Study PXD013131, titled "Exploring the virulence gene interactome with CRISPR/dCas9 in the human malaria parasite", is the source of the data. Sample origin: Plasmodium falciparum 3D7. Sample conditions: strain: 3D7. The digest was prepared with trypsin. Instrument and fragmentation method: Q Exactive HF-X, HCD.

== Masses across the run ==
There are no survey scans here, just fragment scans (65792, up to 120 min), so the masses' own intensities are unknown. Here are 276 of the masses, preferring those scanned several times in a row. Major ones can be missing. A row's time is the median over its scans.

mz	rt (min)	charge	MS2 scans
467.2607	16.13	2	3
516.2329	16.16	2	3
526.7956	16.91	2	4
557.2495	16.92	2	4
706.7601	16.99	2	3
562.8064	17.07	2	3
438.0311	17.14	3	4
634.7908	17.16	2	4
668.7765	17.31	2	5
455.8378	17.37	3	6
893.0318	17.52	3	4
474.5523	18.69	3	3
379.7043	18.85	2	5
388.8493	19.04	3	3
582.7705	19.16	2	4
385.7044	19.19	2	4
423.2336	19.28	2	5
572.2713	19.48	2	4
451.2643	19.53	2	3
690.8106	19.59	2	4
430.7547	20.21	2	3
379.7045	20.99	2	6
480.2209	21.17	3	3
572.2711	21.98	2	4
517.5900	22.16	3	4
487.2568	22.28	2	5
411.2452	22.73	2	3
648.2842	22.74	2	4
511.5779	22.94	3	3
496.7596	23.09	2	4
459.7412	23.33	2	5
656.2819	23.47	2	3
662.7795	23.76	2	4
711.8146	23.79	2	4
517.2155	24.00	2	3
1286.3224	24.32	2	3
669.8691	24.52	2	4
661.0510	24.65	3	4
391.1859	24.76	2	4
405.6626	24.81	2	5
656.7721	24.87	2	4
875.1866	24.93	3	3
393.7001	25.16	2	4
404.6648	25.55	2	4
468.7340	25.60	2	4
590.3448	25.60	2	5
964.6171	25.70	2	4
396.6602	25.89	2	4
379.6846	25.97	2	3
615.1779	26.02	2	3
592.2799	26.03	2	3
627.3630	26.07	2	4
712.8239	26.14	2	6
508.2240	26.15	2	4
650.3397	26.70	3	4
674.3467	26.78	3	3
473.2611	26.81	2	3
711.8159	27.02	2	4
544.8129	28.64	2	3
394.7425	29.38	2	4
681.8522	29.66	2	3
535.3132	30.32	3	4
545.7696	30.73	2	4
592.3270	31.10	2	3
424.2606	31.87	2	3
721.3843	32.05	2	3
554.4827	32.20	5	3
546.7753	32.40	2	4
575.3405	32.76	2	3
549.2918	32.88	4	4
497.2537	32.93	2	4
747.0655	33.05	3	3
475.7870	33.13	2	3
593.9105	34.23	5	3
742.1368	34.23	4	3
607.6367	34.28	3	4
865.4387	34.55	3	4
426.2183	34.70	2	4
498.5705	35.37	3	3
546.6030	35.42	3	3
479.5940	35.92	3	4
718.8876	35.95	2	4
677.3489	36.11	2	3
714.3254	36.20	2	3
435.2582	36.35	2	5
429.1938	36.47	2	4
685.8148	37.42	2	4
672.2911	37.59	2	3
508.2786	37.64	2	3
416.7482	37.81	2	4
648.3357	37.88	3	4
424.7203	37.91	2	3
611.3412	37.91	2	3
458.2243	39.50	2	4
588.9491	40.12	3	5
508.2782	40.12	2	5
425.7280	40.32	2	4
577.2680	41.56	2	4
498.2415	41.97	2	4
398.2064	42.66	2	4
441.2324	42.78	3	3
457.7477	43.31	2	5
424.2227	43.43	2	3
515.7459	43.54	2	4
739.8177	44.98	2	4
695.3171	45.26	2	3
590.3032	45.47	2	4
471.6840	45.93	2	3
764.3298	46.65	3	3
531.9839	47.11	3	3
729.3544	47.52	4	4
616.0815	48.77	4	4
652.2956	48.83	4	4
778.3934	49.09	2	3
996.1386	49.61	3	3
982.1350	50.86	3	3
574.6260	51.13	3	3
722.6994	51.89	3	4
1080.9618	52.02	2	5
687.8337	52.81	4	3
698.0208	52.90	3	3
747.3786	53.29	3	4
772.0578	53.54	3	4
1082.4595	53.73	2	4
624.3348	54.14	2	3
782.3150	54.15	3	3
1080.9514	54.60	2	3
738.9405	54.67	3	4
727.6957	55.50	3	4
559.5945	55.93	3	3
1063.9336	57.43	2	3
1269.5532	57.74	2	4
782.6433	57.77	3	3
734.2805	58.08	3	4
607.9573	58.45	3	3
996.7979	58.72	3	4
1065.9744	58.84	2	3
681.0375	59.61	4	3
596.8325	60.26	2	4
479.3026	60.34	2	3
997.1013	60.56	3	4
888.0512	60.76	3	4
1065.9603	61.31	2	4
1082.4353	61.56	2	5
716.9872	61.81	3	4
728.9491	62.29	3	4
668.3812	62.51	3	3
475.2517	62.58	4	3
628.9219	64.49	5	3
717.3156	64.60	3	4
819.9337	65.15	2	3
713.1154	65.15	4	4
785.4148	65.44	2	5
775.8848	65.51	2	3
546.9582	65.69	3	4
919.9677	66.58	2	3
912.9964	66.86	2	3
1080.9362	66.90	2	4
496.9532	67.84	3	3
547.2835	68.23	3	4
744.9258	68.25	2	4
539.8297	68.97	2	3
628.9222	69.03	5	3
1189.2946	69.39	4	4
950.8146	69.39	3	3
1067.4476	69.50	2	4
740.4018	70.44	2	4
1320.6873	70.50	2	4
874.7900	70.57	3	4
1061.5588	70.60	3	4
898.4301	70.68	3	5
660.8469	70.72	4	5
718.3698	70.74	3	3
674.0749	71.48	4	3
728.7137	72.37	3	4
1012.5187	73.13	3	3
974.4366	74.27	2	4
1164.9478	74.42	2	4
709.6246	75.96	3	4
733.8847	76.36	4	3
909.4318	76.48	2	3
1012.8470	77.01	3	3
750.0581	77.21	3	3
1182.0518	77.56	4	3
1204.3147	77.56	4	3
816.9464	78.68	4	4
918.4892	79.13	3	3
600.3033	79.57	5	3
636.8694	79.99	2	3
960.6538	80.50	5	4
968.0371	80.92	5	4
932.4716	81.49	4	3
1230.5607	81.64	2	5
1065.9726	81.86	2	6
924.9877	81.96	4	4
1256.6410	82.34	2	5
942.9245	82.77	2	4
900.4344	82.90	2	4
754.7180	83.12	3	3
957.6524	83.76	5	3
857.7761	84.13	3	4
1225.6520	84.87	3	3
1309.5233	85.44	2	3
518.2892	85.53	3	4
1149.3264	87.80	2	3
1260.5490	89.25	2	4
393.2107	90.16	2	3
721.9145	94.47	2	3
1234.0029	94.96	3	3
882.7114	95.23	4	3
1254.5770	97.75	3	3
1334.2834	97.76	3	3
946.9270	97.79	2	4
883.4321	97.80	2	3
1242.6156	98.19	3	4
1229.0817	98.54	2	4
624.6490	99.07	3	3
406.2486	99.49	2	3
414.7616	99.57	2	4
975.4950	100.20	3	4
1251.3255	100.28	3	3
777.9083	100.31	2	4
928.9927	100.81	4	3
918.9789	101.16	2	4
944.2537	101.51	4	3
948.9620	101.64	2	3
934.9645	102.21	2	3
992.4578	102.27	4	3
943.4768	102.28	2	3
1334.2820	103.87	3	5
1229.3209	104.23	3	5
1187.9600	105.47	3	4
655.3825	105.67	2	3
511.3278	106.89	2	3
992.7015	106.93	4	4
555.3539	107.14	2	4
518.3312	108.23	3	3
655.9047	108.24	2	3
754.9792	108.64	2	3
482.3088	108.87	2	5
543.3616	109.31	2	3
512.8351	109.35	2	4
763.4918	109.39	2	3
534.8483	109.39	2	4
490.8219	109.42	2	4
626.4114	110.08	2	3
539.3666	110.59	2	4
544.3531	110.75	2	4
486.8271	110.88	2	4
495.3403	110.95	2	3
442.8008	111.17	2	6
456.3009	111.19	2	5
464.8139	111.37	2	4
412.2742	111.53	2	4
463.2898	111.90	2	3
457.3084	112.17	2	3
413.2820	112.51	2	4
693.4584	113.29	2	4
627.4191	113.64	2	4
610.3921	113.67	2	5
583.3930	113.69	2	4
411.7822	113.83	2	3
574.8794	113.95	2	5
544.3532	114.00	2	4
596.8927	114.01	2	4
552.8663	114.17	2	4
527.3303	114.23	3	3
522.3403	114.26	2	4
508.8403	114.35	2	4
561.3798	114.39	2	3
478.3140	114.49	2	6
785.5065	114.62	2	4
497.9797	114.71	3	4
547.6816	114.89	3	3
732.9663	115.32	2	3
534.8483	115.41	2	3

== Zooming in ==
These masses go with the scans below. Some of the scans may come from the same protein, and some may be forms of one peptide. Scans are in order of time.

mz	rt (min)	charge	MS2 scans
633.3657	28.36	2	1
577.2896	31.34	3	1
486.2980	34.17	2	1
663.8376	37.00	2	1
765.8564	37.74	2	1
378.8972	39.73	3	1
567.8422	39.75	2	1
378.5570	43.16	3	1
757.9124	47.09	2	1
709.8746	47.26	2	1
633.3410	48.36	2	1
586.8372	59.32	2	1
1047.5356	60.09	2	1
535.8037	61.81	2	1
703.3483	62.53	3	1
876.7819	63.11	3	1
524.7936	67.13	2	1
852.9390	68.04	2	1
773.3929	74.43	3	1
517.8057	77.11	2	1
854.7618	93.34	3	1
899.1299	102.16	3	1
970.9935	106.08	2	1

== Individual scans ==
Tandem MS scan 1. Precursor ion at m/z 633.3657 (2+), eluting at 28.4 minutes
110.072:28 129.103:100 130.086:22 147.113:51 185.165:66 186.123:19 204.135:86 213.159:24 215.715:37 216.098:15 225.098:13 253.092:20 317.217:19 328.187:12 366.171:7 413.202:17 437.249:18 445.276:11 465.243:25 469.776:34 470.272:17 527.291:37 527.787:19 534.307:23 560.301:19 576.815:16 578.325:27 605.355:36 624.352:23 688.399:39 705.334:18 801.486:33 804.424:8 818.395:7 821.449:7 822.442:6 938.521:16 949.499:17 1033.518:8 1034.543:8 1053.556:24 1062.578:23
Matches:
- LVDHIKDQIGK (99%)
Source protein: Enhancer of rudimentary homolog (PF3D7_1037700, Q8IJ30)
Ions assigned:
m/z 129.103: y1-H2O
m/z 204.135: y2
m/z 185.165: a2
m/z 147.113: y1
m/z 688.399: y6
m/z 527.291: y9²⁺
m/z 469.776: y8²⁺
m/z 801.486: y7
m/z 110.072: Imm-H
m/z 578.325: b5
m/z 465.243: b4
m/z 1053.556: y9
m/z 213.159: b2
m/z 624.352: p-H2O²⁺
m/z 1062.578: b9
m/z 130.086: y1-NH3
m/z 253.092: internal DH
m/z 186.123: y2-H2O
m/z 317.217: y3
m/z 560.301: y5
m/z 437.249: a4
m/z 949.499: b8
m/z 576.815: y10²⁺
m/z 225.098: internal DH-CO
m/z 328.187: b3
m/z 445.276: y4
m/z 804.424: b7-NH3
m/z 821.449: b7

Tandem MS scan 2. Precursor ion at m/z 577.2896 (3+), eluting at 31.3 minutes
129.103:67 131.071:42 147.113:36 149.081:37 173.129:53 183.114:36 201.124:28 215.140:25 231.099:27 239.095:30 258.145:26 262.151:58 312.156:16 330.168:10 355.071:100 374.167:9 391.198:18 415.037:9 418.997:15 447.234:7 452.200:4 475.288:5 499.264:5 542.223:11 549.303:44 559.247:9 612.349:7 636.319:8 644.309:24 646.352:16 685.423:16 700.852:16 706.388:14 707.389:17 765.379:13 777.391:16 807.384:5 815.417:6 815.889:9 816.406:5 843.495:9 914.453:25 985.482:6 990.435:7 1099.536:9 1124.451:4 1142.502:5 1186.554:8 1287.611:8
Matches:
- VTELTSNAHMNGSIQK (99%)
Source protein: PRE-binding protein (PF3D7_1011800, Q8IJS7)
Ions assigned:
m/z 129.103: y1-H2O
m/z 173.129: a2
m/z 147.113: y1
m/z 183.114: b2-H2O
m/z 201.124: b2
m/z 258.145: y2-NH3
m/z 914.453: y8
m/z 644.309: y12²⁺
m/z 777.391: y7
m/z 312.156: b3-H2O
m/z 646.352: y6
m/z 700.852: y13²⁺
m/z 765.379: y14²⁺
m/z 330.168: b3
m/z 1099.536: y10
m/z 374.167: internal TSNA
m/z 815.889: y15²⁺
m/z 1186.554: y11
m/z 1287.611: y12
m/z 985.482: y9
m/z 816.406: b8
m/z 475.288: y4
m/z 807.384: y15-NH3²⁺

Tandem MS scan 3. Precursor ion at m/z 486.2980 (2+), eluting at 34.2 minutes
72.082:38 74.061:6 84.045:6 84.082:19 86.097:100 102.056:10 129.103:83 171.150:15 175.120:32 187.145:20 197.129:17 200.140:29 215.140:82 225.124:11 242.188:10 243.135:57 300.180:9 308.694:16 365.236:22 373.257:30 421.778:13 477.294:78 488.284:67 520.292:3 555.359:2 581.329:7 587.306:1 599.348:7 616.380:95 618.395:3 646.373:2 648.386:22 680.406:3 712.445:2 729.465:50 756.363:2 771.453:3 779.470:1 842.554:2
Matches:
- ELIKDVVR (99%)
Source protein: 60S ribosomal protein L36 (PF3D7_1109900, Q8I713)
Ions assigned:
m/z 86.097: Imm-L/I
m/z 616.380: y5
m/z 215.140: a2
m/z 477.294: p-H2O²⁺
m/z 488.284: y4
m/z 243.135: b2
m/z 729.465: y6
m/z 72.082: Imm-V
m/z 175.120: y1
m/z 373.257: y3
m/z 365.236: y6²⁺
m/z 84.082: Imm-K-NH3
m/z 308.694: y5²⁺
m/z 421.778: y7²⁺
m/z 225.124: b2-H2O
m/z 102.056: a1
m/z 242.188: internal IK
m/z 300.180: y5-NH3²⁺
m/z 581.329: b5-H2O
m/z 84.045: Imm-E-H2O
m/z 680.406: b6-H2O
m/z 842.554: y7
m/z 712.445: y6-NH3
m/z 779.470: b7-H2O

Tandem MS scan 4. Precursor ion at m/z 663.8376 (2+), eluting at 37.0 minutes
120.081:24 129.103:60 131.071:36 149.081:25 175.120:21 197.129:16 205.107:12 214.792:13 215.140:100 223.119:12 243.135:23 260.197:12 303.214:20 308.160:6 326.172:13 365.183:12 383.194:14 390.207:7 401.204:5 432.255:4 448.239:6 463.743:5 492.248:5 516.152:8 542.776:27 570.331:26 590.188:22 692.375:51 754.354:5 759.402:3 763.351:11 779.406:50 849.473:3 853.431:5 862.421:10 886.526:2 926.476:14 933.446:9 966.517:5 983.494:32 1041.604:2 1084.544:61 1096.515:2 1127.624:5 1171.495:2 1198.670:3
Matches:
- EITGFSPYEKR (99%)
Source protein: 60S ribosomal protein L36 (PF3D7_1109900, Q8I713)
Ions assigned:
m/z 215.140: a2
m/z 1084.544: y9
m/z 692.375: y5
m/z 779.406: y6
m/z 983.494: y8
m/z 542.776: y9²⁺
m/z 120.081: Imm-F
m/z 243.135: b2
m/z 175.120: y1
m/z 303.214: y2
m/z 926.476: y7
m/z 383.194: b4-H2O
m/z 326.172: b3-H2O
m/z 390.207: y6²⁺
m/z 492.248: y8²⁺
m/z 401.204: b4
m/z 463.743: y7²⁺
m/z 432.255: y3

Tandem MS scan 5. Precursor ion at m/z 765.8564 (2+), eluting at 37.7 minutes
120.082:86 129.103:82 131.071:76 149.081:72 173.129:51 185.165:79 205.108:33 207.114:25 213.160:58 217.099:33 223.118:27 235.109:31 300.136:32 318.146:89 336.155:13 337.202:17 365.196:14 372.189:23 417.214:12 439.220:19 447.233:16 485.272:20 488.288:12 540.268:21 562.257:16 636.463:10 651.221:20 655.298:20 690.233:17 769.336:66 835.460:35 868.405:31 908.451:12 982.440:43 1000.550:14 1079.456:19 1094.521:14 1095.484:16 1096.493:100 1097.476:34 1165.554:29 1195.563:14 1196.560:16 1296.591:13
Matches:
- FSTVNNVNDTYEK (99%)
Source protein: Kelch protein K13 (PF3D7_1343700, Q8IDQ2)
Ions assigned:
m/z 1096.493: y9
m/z 318.146: b3-H2O
m/z 120.082: Imm-F
m/z 129.103: y1-H2O
m/z 769.336: y6
m/z 982.440: y8
m/z 217.099: b2-H2O
m/z 868.405: y7
m/z 235.109: b2
m/z 207.114: a2
m/z 540.268: y4
m/z 655.298: y5
m/z 1079.456: y9-NH3
m/z 439.220: y3
m/z 1196.560: y10 13C
m/z 1195.563: y10
m/z 336.155: b3
m/z 417.214: b4-H2O

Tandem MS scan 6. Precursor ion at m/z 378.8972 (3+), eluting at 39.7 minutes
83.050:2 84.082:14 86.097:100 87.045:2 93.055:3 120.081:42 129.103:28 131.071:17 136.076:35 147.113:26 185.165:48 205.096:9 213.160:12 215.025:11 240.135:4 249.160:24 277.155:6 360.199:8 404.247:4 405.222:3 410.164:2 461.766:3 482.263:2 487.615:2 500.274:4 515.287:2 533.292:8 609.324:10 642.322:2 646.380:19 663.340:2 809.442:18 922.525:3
Matches:
- LVLYLEKEK (99%)
Source protein: Kelch protein K13 (PF3D7_1343700, Q8IDQ2)
Ions assigned:
m/z 86.097: Imm-L/I
m/z 185.165: a2
m/z 136.076: Imm-Y
m/z 129.103: y1-H2O
m/z 147.113: y1
m/z 249.160: internal LY-CO
m/z 646.380: y5
m/z 809.442: y6
m/z 84.082: Imm-K-NH3
m/z 213.160: b2
m/z 533.292: y4
m/z 277.155: internal LY
m/z 404.247: y3
m/z 500.274: internal LEKE
m/z 461.766: y7²⁺
m/z 922.525: y7
m/z 405.222: y6²⁺
m/z 515.287: y4-H2O

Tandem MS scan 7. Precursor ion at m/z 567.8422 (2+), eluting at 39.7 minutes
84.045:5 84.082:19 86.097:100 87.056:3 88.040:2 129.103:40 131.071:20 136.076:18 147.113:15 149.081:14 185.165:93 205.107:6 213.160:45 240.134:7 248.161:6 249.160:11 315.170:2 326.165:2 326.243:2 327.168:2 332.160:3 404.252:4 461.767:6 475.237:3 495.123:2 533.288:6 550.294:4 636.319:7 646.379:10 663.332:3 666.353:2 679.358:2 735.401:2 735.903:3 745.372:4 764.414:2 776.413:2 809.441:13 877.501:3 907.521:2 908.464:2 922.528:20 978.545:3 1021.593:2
The same neutral mass as scan 6, in a different charge state and at about the same time. The peaks in common include scan 6's b2, y1, y3, y4, y5, y6, y7 and y7²⁺.
Matches:
- LVLYLEKEK (99%)
Source protein: Kelch protein K13 (PF3D7_1343700, Q8IDQ2)
Ions assigned:
m/z 86.097: Imm-L/I
m/z 185.165: a2
m/z 213.160: b2
m/z 129.103: y1-H2O
m/z 922.528: y7
m/z 84.082: Imm-K-NH3
m/z 136.076: Imm-Y
m/z 147.113: y1
m/z 809.441: y6
m/z 646.379: y5
m/z 533.288: y4
m/z 461.767: y7²⁺
m/z 84.045: Imm-E-H2O
m/z 404.252: y3
m/z 1021.593: y8
m/z 326.243: b3

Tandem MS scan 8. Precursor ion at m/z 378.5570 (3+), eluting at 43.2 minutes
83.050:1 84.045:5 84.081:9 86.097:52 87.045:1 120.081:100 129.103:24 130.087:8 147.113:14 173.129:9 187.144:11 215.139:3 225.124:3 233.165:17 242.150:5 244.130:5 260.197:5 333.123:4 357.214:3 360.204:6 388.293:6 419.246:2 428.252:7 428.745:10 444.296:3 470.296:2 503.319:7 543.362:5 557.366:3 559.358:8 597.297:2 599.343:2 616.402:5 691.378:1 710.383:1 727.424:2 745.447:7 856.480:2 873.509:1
Matches:
- FLQEIDKIK (99%)
Source protein: Kelch protein K13 (PF3D7_1343700, Q8IDQ2)
Ions assigned:
m/z 120.081: Imm-F
m/z 86.097: Imm-L/I
m/z 129.103: y1-H2O
m/z 233.165: a2
m/z 147.113: y1
m/z 428.745: y7-NH3²⁺
m/z 84.081: Imm-K-NH3
m/z 130.087: y1-NH3
m/z 428.252: y7-H2O²⁺
m/z 745.447: y6
m/z 503.319: y4
m/z 388.293: y3
m/z 616.402: y5
m/z 260.197: y2
m/z 244.130: internal DK
m/z 84.045: Imm-E-H2O
m/z 242.150: internal LQ
m/z 357.214: internal IDK
m/z 856.480: y7-NH3
m/z 470.296: internal IDKI
m/z 873.509: y7

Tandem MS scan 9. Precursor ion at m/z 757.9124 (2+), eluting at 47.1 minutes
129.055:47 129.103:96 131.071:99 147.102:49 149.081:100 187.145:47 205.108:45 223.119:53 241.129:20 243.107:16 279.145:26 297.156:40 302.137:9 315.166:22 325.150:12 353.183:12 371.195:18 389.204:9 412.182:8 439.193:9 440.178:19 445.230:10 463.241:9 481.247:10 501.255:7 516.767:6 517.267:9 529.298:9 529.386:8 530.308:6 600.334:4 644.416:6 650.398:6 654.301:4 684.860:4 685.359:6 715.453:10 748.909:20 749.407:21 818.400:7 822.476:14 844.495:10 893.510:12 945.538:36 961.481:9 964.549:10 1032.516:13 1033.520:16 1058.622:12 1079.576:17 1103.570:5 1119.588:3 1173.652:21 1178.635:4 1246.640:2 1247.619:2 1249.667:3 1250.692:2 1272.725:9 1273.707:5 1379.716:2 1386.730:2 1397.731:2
Matches:
- QNVDITEADIIRK (99%)
Source protein: PRE-binding protein (PF3D7_1011800, Q8IJS7)
Ions assigned:
m/z 129.103: y1-H2O
m/z 945.538: y8
m/z 749.407: p-NH3²⁺
m/z 1173.652: y10
m/z 748.909: p-H2O²⁺
m/z 440.178: b4-NH3
m/z 243.107: b2
m/z 1058.622: y9
m/z 325.150: b3-NH3
m/z 844.495: y7
m/z 715.453: y6
m/z 1272.725: y11
m/z 439.193: b4-H2O
m/z 529.386: y4
m/z 685.359: y12-NH3²⁺
m/z 644.416: y5
m/z 684.860: b12²⁺
m/z 654.301: b6-NH3

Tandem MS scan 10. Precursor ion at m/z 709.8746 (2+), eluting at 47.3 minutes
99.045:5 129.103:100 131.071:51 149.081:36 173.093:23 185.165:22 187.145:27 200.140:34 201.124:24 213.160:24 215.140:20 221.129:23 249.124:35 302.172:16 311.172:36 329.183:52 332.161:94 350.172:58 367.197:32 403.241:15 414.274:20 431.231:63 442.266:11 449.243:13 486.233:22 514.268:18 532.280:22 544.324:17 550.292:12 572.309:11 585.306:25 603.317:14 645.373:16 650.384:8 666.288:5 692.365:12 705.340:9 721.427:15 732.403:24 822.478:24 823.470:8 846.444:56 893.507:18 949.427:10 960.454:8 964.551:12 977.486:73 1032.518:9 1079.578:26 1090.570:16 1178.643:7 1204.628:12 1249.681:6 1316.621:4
Matches:
- LTNIMNSTGAQIR (99%)
Source protein: RNA-binding protein Nova-1, putative (PF3D7_1415300, Q8ILU3)
Ions assigned:
m/z 977.486: y9
m/z 846.444: y8
m/z 329.183: b3
m/z 311.172: b3-H2O
m/z 187.145: a2
m/z 732.403: y7
m/z 414.274: a4
m/z 215.140: b2
m/z 544.324: y5
m/z 645.373: y6
m/z 1090.570: y10
m/z 1204.628: y11
m/z 442.266: b4
m/z 960.454: y9-NH3

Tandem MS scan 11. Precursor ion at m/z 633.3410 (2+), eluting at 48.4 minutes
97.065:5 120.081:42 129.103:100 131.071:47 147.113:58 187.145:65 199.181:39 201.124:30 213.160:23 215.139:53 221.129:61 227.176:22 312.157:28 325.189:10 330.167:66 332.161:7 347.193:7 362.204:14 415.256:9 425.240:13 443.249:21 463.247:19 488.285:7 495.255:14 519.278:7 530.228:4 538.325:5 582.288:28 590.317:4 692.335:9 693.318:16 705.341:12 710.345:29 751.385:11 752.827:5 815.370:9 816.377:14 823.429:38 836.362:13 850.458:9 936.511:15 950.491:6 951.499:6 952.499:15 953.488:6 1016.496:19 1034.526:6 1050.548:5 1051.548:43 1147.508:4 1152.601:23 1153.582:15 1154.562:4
Matches:
- ITDLLQSGYQK (99%)
Source protein: Syntaxin, Qa-SNARE family (PF3D7_1332000, Q8IE08)
Ions assigned:
m/z 129.103: y1-H2O
m/z 330.167: b3
m/z 187.145: a2
m/z 147.113: y1
m/z 215.139: b2
m/z 1051.548: y9
m/z 199.181: internal LL-CO
m/z 823.429: y7
m/z 710.345: y6
m/z 312.157: b3-H2O
m/z 582.288: y5
m/z 1152.601: y10
m/z 227.176: internal LL
m/z 443.249: b4
m/z 693.318: y6-NH3
m/z 936.511: y8
m/z 495.255: y4
m/z 425.240: b4-H2O
m/z 692.335: y6-H2O
m/z 415.256: a4
m/z 1034.526: y9-NH3
m/z 538.325: b5-H2O

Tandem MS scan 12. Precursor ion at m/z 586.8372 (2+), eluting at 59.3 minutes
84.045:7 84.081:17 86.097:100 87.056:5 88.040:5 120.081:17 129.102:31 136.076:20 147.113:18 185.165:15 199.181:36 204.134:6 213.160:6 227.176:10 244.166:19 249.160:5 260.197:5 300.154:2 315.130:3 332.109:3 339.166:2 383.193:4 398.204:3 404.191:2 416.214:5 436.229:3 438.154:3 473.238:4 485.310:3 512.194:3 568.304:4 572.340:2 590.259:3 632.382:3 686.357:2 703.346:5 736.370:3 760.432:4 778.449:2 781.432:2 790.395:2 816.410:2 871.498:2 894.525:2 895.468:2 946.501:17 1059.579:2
Matches:
- LLGEQFGAIPK (99%)
Source protein: Periodic tryptophan protein 2, putative (PF3D7_0802300, Q8IAM3)
Ions assigned:
m/z 86.097: Imm-L/I
m/z 199.181: a2
m/z 129.102: y1-H2O
m/z 244.166: y2
m/z 147.113: y1
m/z 946.501: y9
m/z 120.081: Imm-F
m/z 84.081: Imm-K-NH3
m/z 227.176: b2
m/z 84.045: Imm-E-H2O
m/z 760.432: y7
m/z 632.382: y6
m/z 315.130: internal GEQ
m/z 485.310: y5
m/z 300.154: internal LGE
m/z 1059.579: y10
m/z 404.191: internal QFGA

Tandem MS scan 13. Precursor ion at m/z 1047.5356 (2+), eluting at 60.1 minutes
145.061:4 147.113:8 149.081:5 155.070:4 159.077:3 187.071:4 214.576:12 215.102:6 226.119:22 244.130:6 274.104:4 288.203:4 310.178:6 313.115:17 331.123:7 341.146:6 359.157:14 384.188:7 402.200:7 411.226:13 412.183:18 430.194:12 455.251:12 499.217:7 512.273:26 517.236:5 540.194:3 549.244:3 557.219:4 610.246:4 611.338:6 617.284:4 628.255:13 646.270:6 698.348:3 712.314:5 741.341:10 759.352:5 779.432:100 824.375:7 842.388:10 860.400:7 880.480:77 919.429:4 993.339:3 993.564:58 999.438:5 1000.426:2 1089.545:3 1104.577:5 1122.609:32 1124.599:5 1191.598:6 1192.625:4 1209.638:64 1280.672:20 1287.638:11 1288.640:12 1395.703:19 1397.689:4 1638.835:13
Matches:
- DKGANAGKANDNVNIVTTYK picked at isotope +1 (90%)
Source protein: Erythrocyte membrane protein (var, D3GHR3)
Ions assigned:
m/z 512.273: y4
m/z 226.119: b2-H2O
m/z 411.226: y3
m/z 147.113: y1
m/z 310.178: y2
m/z 611.338: y5
m/z 244.130: b2

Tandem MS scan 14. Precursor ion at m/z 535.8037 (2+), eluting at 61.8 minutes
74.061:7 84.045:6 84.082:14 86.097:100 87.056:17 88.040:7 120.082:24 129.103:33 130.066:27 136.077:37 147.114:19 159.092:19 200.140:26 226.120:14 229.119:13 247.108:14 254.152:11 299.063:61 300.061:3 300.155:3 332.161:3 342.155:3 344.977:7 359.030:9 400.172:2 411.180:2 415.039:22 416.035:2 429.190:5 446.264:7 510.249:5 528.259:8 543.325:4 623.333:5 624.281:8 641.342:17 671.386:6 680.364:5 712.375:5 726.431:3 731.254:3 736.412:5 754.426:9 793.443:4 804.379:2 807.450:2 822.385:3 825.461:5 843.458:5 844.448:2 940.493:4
Matches:
- FGHSVLIANI (99%)
Source protein: Kelch protein K13 (PF3D7_1343700, Q8IDQ2)
Ions assigned:
m/z 86.097: Imm-L/I
m/z 120.082: Imm-F
m/z 641.342: b6
m/z 87.056: Imm-N
m/z 229.119: y2-NH3
m/z 754.426: b7
m/z 528.259: b5
m/z 736.412: b7-H2O
m/z 510.249: b5-H2O
m/z 623.333: b6-H2O
m/z 825.461: b8
m/z 429.190: b4
m/z 300.155: y3-NH3
m/z 342.155: b3
m/z 726.431: a7
m/z 411.180: b4-H2O
m/z 807.450: b8-H2O

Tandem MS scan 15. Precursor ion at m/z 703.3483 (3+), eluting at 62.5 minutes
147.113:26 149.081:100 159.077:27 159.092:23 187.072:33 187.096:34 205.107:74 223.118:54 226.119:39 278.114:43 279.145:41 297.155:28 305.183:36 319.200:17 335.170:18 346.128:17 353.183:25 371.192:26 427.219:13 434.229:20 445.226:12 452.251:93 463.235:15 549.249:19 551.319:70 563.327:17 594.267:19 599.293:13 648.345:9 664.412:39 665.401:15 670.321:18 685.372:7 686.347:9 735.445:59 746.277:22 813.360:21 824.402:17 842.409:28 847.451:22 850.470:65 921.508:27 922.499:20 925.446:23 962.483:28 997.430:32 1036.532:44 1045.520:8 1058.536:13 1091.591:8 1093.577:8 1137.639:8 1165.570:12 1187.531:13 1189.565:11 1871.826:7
Matches:
- YNLAHATATEDADALVFGTK (99%)
Source protein: Flap endonuclease 1 (FEN1, Q7K734)
Ions assigned:
m/z 452.251: y4
m/z 551.319: y5
m/z 850.470: y8
m/z 735.445: y7
m/z 1036.532: y10
m/z 278.114: b2
m/z 664.412: y6
m/z 305.183: y3
m/z 187.072: internal DA
m/z 842.409: b8
m/z 921.508: y9
m/z 159.077: internal GT
m/z 147.113: y1
m/z 371.192: internal ADAL
m/z 925.446: b9-H2O
m/z 594.267: b11²⁺
m/z 670.321: b6
m/z 824.402: b8-H2O
m/z 463.235: b9-H2O²⁺
m/z 599.293: b5
m/z 1187.531: b11
m/z 1165.570: y11

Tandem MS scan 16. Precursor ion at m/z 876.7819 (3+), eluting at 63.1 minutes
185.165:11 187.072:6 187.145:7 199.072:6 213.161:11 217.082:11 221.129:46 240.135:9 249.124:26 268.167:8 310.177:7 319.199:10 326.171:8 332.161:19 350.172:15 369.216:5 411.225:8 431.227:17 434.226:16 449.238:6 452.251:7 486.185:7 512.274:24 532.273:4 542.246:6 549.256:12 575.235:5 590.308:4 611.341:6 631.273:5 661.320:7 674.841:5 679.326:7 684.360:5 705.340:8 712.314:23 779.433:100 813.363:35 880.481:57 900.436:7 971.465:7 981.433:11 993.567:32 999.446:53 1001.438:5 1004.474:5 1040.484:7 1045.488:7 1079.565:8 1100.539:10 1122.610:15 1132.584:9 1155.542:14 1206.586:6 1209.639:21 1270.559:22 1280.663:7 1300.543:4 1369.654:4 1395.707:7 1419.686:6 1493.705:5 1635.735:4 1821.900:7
Matches:
- TFTVTEKPEVTDASELTPAVTTYK (75%)
- anything else (25%)
Ions assigned:
m/z 779.433: y7
m/z 880.481: y8
m/z 221.129: a2
m/z 993.567: y9
m/z 249.124: b2
m/z 512.274: y4
m/z 1209.639: y11
m/z 332.161: b3-H2O
m/z 431.227: b4-H2O
m/z 350.172: b3
m/z 1122.610: y10
m/z 217.082: internal TD
m/z 1100.539: b21-H2O²⁺
m/z 1132.584: b10
m/z 411.225: y3
m/z 268.167: internal PAV
m/z 326.171: internal PEV
m/z 1395.707: y13
m/z 661.320: b6-H2O
m/z 1821.900: y17
m/z 679.326: b6
m/z 310.177: y2
m/z 1280.663: y12
m/z 1419.686: b13
m/z 199.072: internal TD-H2O
m/z 449.238: b4
m/z 611.341: y5
m/z 187.072: internal DA
m/z 542.246: internal PEVTD
m/z 369.216: internal TPAV
m/z 674.841: b12²⁺
m/z 532.273: b5-H2O

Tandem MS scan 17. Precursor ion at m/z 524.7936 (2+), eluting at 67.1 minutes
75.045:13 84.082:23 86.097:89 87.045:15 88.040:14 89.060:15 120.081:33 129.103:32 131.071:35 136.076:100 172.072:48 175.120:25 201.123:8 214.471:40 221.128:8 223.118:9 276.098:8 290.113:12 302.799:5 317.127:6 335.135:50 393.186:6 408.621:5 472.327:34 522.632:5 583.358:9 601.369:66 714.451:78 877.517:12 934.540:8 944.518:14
Matches:
- NGYLEALLR (99%)
Source protein: V-type proton ATPase subunit (PF3D7_1464700, Q8IKJ0)
Ions assigned:
m/z 136.076: Imm-Y
m/z 86.097: Imm-L/I
m/z 714.451: y6
m/z 601.369: y5
m/z 335.135: b3
m/z 172.072: b2
m/z 472.327: y4
m/z 175.120: y1
m/z 877.517: y7
m/z 583.358: y5-H2O
m/z 934.540: y8
m/z 317.127: b3-H2O

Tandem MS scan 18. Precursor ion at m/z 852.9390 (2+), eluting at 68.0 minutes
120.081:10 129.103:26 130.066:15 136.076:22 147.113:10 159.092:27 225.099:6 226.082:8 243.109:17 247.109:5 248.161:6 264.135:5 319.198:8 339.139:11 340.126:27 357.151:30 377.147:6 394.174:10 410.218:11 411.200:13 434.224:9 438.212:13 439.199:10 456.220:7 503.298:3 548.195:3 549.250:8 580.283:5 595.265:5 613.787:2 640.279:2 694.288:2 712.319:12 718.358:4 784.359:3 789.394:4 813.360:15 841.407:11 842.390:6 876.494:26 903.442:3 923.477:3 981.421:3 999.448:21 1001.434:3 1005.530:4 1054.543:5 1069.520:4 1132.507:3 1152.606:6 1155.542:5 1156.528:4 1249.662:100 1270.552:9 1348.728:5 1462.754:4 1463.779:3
Matches:
- QNNVPFEPYIISQR (99%)
Source protein: Nucleoporin NUP637, putative (PF3D7_0609000, C6KST7)
Ions assigned:
m/z 1249.662: y10
m/z 357.151: b3
m/z 340.126: b3-NH3
m/z 876.494: y7
m/z 136.076: Imm-Y
m/z 243.109: b2
m/z 438.212: b4-H2O
m/z 339.139: b3-H2O
m/z 120.081: Imm-F
m/z 439.199: b4-NH3
m/z 226.082: b2-NH3
m/z 456.220: b4
m/z 225.099: b2-H2O
m/z 1152.606: y9
m/z 1348.728: y11
m/z 1462.754: y12
m/z 1005.530: y8
m/z 503.298: y4

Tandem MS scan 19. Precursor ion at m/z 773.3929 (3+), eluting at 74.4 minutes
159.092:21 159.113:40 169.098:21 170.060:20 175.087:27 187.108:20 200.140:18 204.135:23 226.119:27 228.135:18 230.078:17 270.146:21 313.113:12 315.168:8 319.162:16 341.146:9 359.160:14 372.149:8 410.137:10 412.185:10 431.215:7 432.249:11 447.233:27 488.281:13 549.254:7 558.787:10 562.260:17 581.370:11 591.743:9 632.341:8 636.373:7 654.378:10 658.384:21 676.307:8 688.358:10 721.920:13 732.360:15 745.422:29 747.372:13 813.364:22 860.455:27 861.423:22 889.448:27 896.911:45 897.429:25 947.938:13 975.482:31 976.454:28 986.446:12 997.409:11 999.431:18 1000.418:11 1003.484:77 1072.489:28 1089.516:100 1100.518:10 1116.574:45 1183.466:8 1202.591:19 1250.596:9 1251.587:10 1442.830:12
Matches:
- KENFLDAANLINDDSGLNNLK (50%)
- KENFLDAANLLNDDSGLNNLK (50%)
Source protein: Kelch protein K13 (PF3D7_1343700, Q8IDQ2)
Ions assigned (best match):
m/z 1089.516: y10
m/z 1003.484: b9
m/z 1116.574: b10
m/z 975.482: y9
m/z 745.422: y7
m/z 1072.489: y10-NH3
m/z 860.455: y8
m/z 889.448: b8
m/z 658.384: y6
m/z 1202.591: y11
m/z 488.281: y4
m/z 747.372: b6
m/z 986.446: b9-NH3
m/z 558.787: b10²⁺
m/z 632.341: b5
m/z 372.149: internal DAAN

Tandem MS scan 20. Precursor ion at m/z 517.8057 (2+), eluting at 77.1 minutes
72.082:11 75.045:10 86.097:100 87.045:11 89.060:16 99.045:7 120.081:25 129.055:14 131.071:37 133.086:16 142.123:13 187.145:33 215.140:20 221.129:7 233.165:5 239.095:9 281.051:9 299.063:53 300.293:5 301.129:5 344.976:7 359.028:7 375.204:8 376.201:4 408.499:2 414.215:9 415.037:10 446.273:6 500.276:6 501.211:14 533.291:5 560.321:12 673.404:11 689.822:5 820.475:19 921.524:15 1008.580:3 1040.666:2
Matches:
- ITFINWLK (99%)
Source protein: Kelch protein K13 (PF3D7_1343700, Q8IDQ2)
Ions assigned:
m/z 86.097: Imm-L/I
m/z 187.145: a2
m/z 120.081: Imm-F
m/z 215.140: b2
m/z 820.475: y6
m/z 921.524: y7
m/z 560.321: y4
m/z 673.404: y5
m/z 414.215: internal INW
m/z 375.204: internal FIN
m/z 446.273: y3
m/z 301.129: internal NW

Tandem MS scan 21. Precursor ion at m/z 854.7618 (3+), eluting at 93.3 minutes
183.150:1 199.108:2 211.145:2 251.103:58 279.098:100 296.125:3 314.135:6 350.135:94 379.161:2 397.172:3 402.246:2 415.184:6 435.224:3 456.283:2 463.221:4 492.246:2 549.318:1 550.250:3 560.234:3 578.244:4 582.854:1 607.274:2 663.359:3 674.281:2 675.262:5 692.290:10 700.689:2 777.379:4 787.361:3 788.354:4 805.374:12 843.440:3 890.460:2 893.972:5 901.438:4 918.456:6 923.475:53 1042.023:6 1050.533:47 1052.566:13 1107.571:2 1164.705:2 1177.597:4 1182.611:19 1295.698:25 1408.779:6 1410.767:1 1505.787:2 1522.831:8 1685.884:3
Matches:
- DYAIPTDTYNILMKPYNFLNR (99%)
Source protein: PRE-binding protein (PF3D7_1011800, Q8IJS7)
Ions assigned:
m/z 279.098: b2
m/z 350.135: b3
m/z 251.103: a2
m/z 923.475: y7
m/z 1050.533: y17²⁺
m/z 1295.698: y10
m/z 1182.611: y9
m/z 692.290: internal PTDTYN
m/z 1522.831: y12
m/z 1408.779: y11
m/z 415.184: internal PTDT
m/z 314.135: internal PTD
m/z 1042.023: y17-NH3²⁺
m/z 893.972: y14²⁺
m/z 463.221: b4
m/z 578.244: internal PTDTY
m/z 435.224: a4
m/z 663.359: y5
m/z 843.440: y13²⁺
m/z 296.125: internal PTD-H2O
m/z 1685.884: y13
m/z 492.246: internal TYNI
m/z 211.145: internal IP
m/z 402.246: y3
m/z 199.108: internal PT
m/z 379.161: internal TYN
m/z 1505.787: y12-NH3
m/z 183.150: internal IP-CO
m/z 549.318: y4

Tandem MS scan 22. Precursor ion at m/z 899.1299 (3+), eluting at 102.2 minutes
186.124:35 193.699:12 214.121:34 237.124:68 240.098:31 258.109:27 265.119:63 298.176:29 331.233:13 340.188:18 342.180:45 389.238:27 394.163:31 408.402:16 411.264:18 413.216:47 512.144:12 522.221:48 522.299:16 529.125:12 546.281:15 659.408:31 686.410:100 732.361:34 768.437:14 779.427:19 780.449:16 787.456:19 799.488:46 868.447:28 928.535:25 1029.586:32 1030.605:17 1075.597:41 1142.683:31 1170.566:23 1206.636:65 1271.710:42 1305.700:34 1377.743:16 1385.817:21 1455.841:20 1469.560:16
Matches:
- TYEQPISSQINQVMFELPSIIEK picked at isotope +1 (99%)
Source protein: AATF leucine zipper-containing domain-containing protein (PF3D7_1202700, Q8I618)
Ions assigned:
m/z 686.410: y6
m/z 237.124: a2
m/z 1206.636: y10
m/z 265.119: b2
m/z 522.221: b4
m/z 799.488: y7
m/z 342.180: internal NQV
m/z 1075.597: y9
m/z 732.361: b6
m/z 1305.700: y11
m/z 240.098: internal EQ-H2O
m/z 394.163: b3
m/z 298.176: internal PIS
m/z 258.109: internal EQ
m/z 389.238: y3
m/z 928.535: y8
m/z 340.188: internal ELP

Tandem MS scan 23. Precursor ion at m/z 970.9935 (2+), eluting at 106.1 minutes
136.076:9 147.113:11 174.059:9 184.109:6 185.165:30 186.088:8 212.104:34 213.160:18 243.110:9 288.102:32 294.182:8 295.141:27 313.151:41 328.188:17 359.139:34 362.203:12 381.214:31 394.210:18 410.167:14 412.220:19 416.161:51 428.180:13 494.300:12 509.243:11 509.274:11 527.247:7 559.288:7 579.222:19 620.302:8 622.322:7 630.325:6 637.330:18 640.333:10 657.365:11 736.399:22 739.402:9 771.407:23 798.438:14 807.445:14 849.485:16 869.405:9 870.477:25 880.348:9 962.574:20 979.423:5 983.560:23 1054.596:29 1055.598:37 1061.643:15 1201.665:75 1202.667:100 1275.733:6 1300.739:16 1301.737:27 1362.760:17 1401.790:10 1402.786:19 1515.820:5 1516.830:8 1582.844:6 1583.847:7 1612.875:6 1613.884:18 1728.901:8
Matches:
- (ac)-MNAGYSDVVLLVQFSQK (99%)
Source protein: Enhancer of rudimentary homolog (PF3D7_1037700, Q8IJ30)
Ions assigned:
m/z 416.161: b4
m/z 359.139: b3
m/z 288.102: b2
m/z 736.399: y6
m/z 962.574: y8
m/z 579.222: b5
m/z 637.330: y5
m/z 1362.760: y12
m/z 849.485: y7
m/z 1061.643: y9
m/z 362.203: y3
m/z 509.274: y4
m/z 147.113: y1
m/z 880.348: b8
m/z 174.059: b1
m/z 243.110: internal NAG
m/z 136.076: Imm-Y
m/z 620.302: y5-NH3
m/z 1583.847: y14 13C
m/z 1582.844: y14
m/z 1275.733: y11
m/z 979.423: b9
Another precursor seems to contribute: VLDPNTVFALVNYISFK (2+), giving b2 213.160, y2 294.182, b3 328.188, y3 381.214, y4 494.300, b6 640.333, y5 657.365, b7 739.402, y6 771.407, y7 870.477, y8 983.560, y9 1054.596, y10 1201.665, y11 1300.739, y13 1515.820, y14 1612.875

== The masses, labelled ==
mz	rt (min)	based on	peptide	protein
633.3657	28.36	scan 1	LVDHIKDQIGK	Enhancer of rudimentary homolog (Q8IJ30)
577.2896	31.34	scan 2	VTELTSNAHMNGSIQK	PRE-binding protein (Q8IJS7)
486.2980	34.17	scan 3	ELIKDVVR	60S ribosomal protein L36 (Q8I713)
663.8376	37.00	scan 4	EITGFSPYEKR	60S ribosomal protein L36 (Q8I713)
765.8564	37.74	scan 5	FSTVNNVNDTYEK	Kelch protein K13 (Q8IDQ2)
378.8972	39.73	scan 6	LVLYLEKEK	Kelch protein K13 (Q8IDQ2)
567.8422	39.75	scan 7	LVLYLEKEK	Kelch protein K13 (Q8IDQ2)
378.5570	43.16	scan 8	FLQEIDKIK	Kelch protein K13 (Q8IDQ2)
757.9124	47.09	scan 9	QNVDITEADIIRK	PRE-binding protein (Q8IJS7)
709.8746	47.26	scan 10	LTNIMNSTGAQIR	RNA-binding protein Nova-1, putative (Q8ILU3)
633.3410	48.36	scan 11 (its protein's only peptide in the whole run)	ITDLLQSGYQK	Syntaxin, Qa-SNARE family (Q8IE08) (rests on one peptide)
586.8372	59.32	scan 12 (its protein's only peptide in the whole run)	LLGEQFGAIPK	Periodic tryptophan protein 2, putative (Q8IAM3) (rests on one peptide)
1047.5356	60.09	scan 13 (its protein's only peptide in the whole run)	DKGANAGKANDNVNIVTTYK picked at isotope +1	var (rests on one peptide)
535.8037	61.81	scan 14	FGHSVLIANI	Kelch protein K13 (Q8IDQ2)
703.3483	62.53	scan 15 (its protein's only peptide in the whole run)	YNLAHATATEDADALVFGTK	FEN1 (rests on one peptide)
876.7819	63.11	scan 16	TFTVTEKPEVTDASELTPAVTTYK (uncertain)	-
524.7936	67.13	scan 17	NGYLEALLR	V-type proton ATPase subunit (Q8IKJ0)
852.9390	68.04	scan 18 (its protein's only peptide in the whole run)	QNNVPFEPYIISQR	Nucleoporin NUP637, putative (C6KST7) (rests on one peptide)
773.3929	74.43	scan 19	KENFLDAANLINDDSGLNNLK (I or L uncertain)	Kelch protein K13 (Q8IDQ2)
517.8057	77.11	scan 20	ITFINWLK	Kelch protein K13 (Q8IDQ2)
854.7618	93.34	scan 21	DYAIPTDTYNILMKPYNFLNR	PRE-binding protein (Q8IJS7)
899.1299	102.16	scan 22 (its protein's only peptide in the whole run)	TYEQPISSQINQVMFELPSIIEK picked at isotope +1	AATF leucine zipper-containing domain-containing protein (Q8I618) (rests on one peptide)
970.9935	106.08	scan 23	(ac)-MNAGYSDVVLLVQFSQK	Enhancer of rudimentary homolog (Q8IJ30)

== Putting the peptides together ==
- Scans 1 and 23: 2 peptides of Enhancer of rudimentary homolog (PF3D7_1037700, Q8IJ30). These scans cover residues 1-17 and 95-105 of its 105 residues.
- Scans 2, 9 and 21: 3 peptides of PRE-binding protein (PF3D7_1011800, Q8IJS7). These scans cover residues 49-64 and 417-450 of its 1139 residues.
- Scans 3 and 4: 2 peptides of 60S ribosomal protein L36 (PF3D7_1109900, Q8I713). These scans cover residues 42-60 of its 112 residues.
- Scans 5, 6, 7, 8, 14, 19 and 20: 6 peptides of Kelch protein K13 (PF3D7_1343700, Q8IDQ2). These scans cover residues 168-188, 190-202, 224-231, 309-326 and 717-726 of its 726 residues.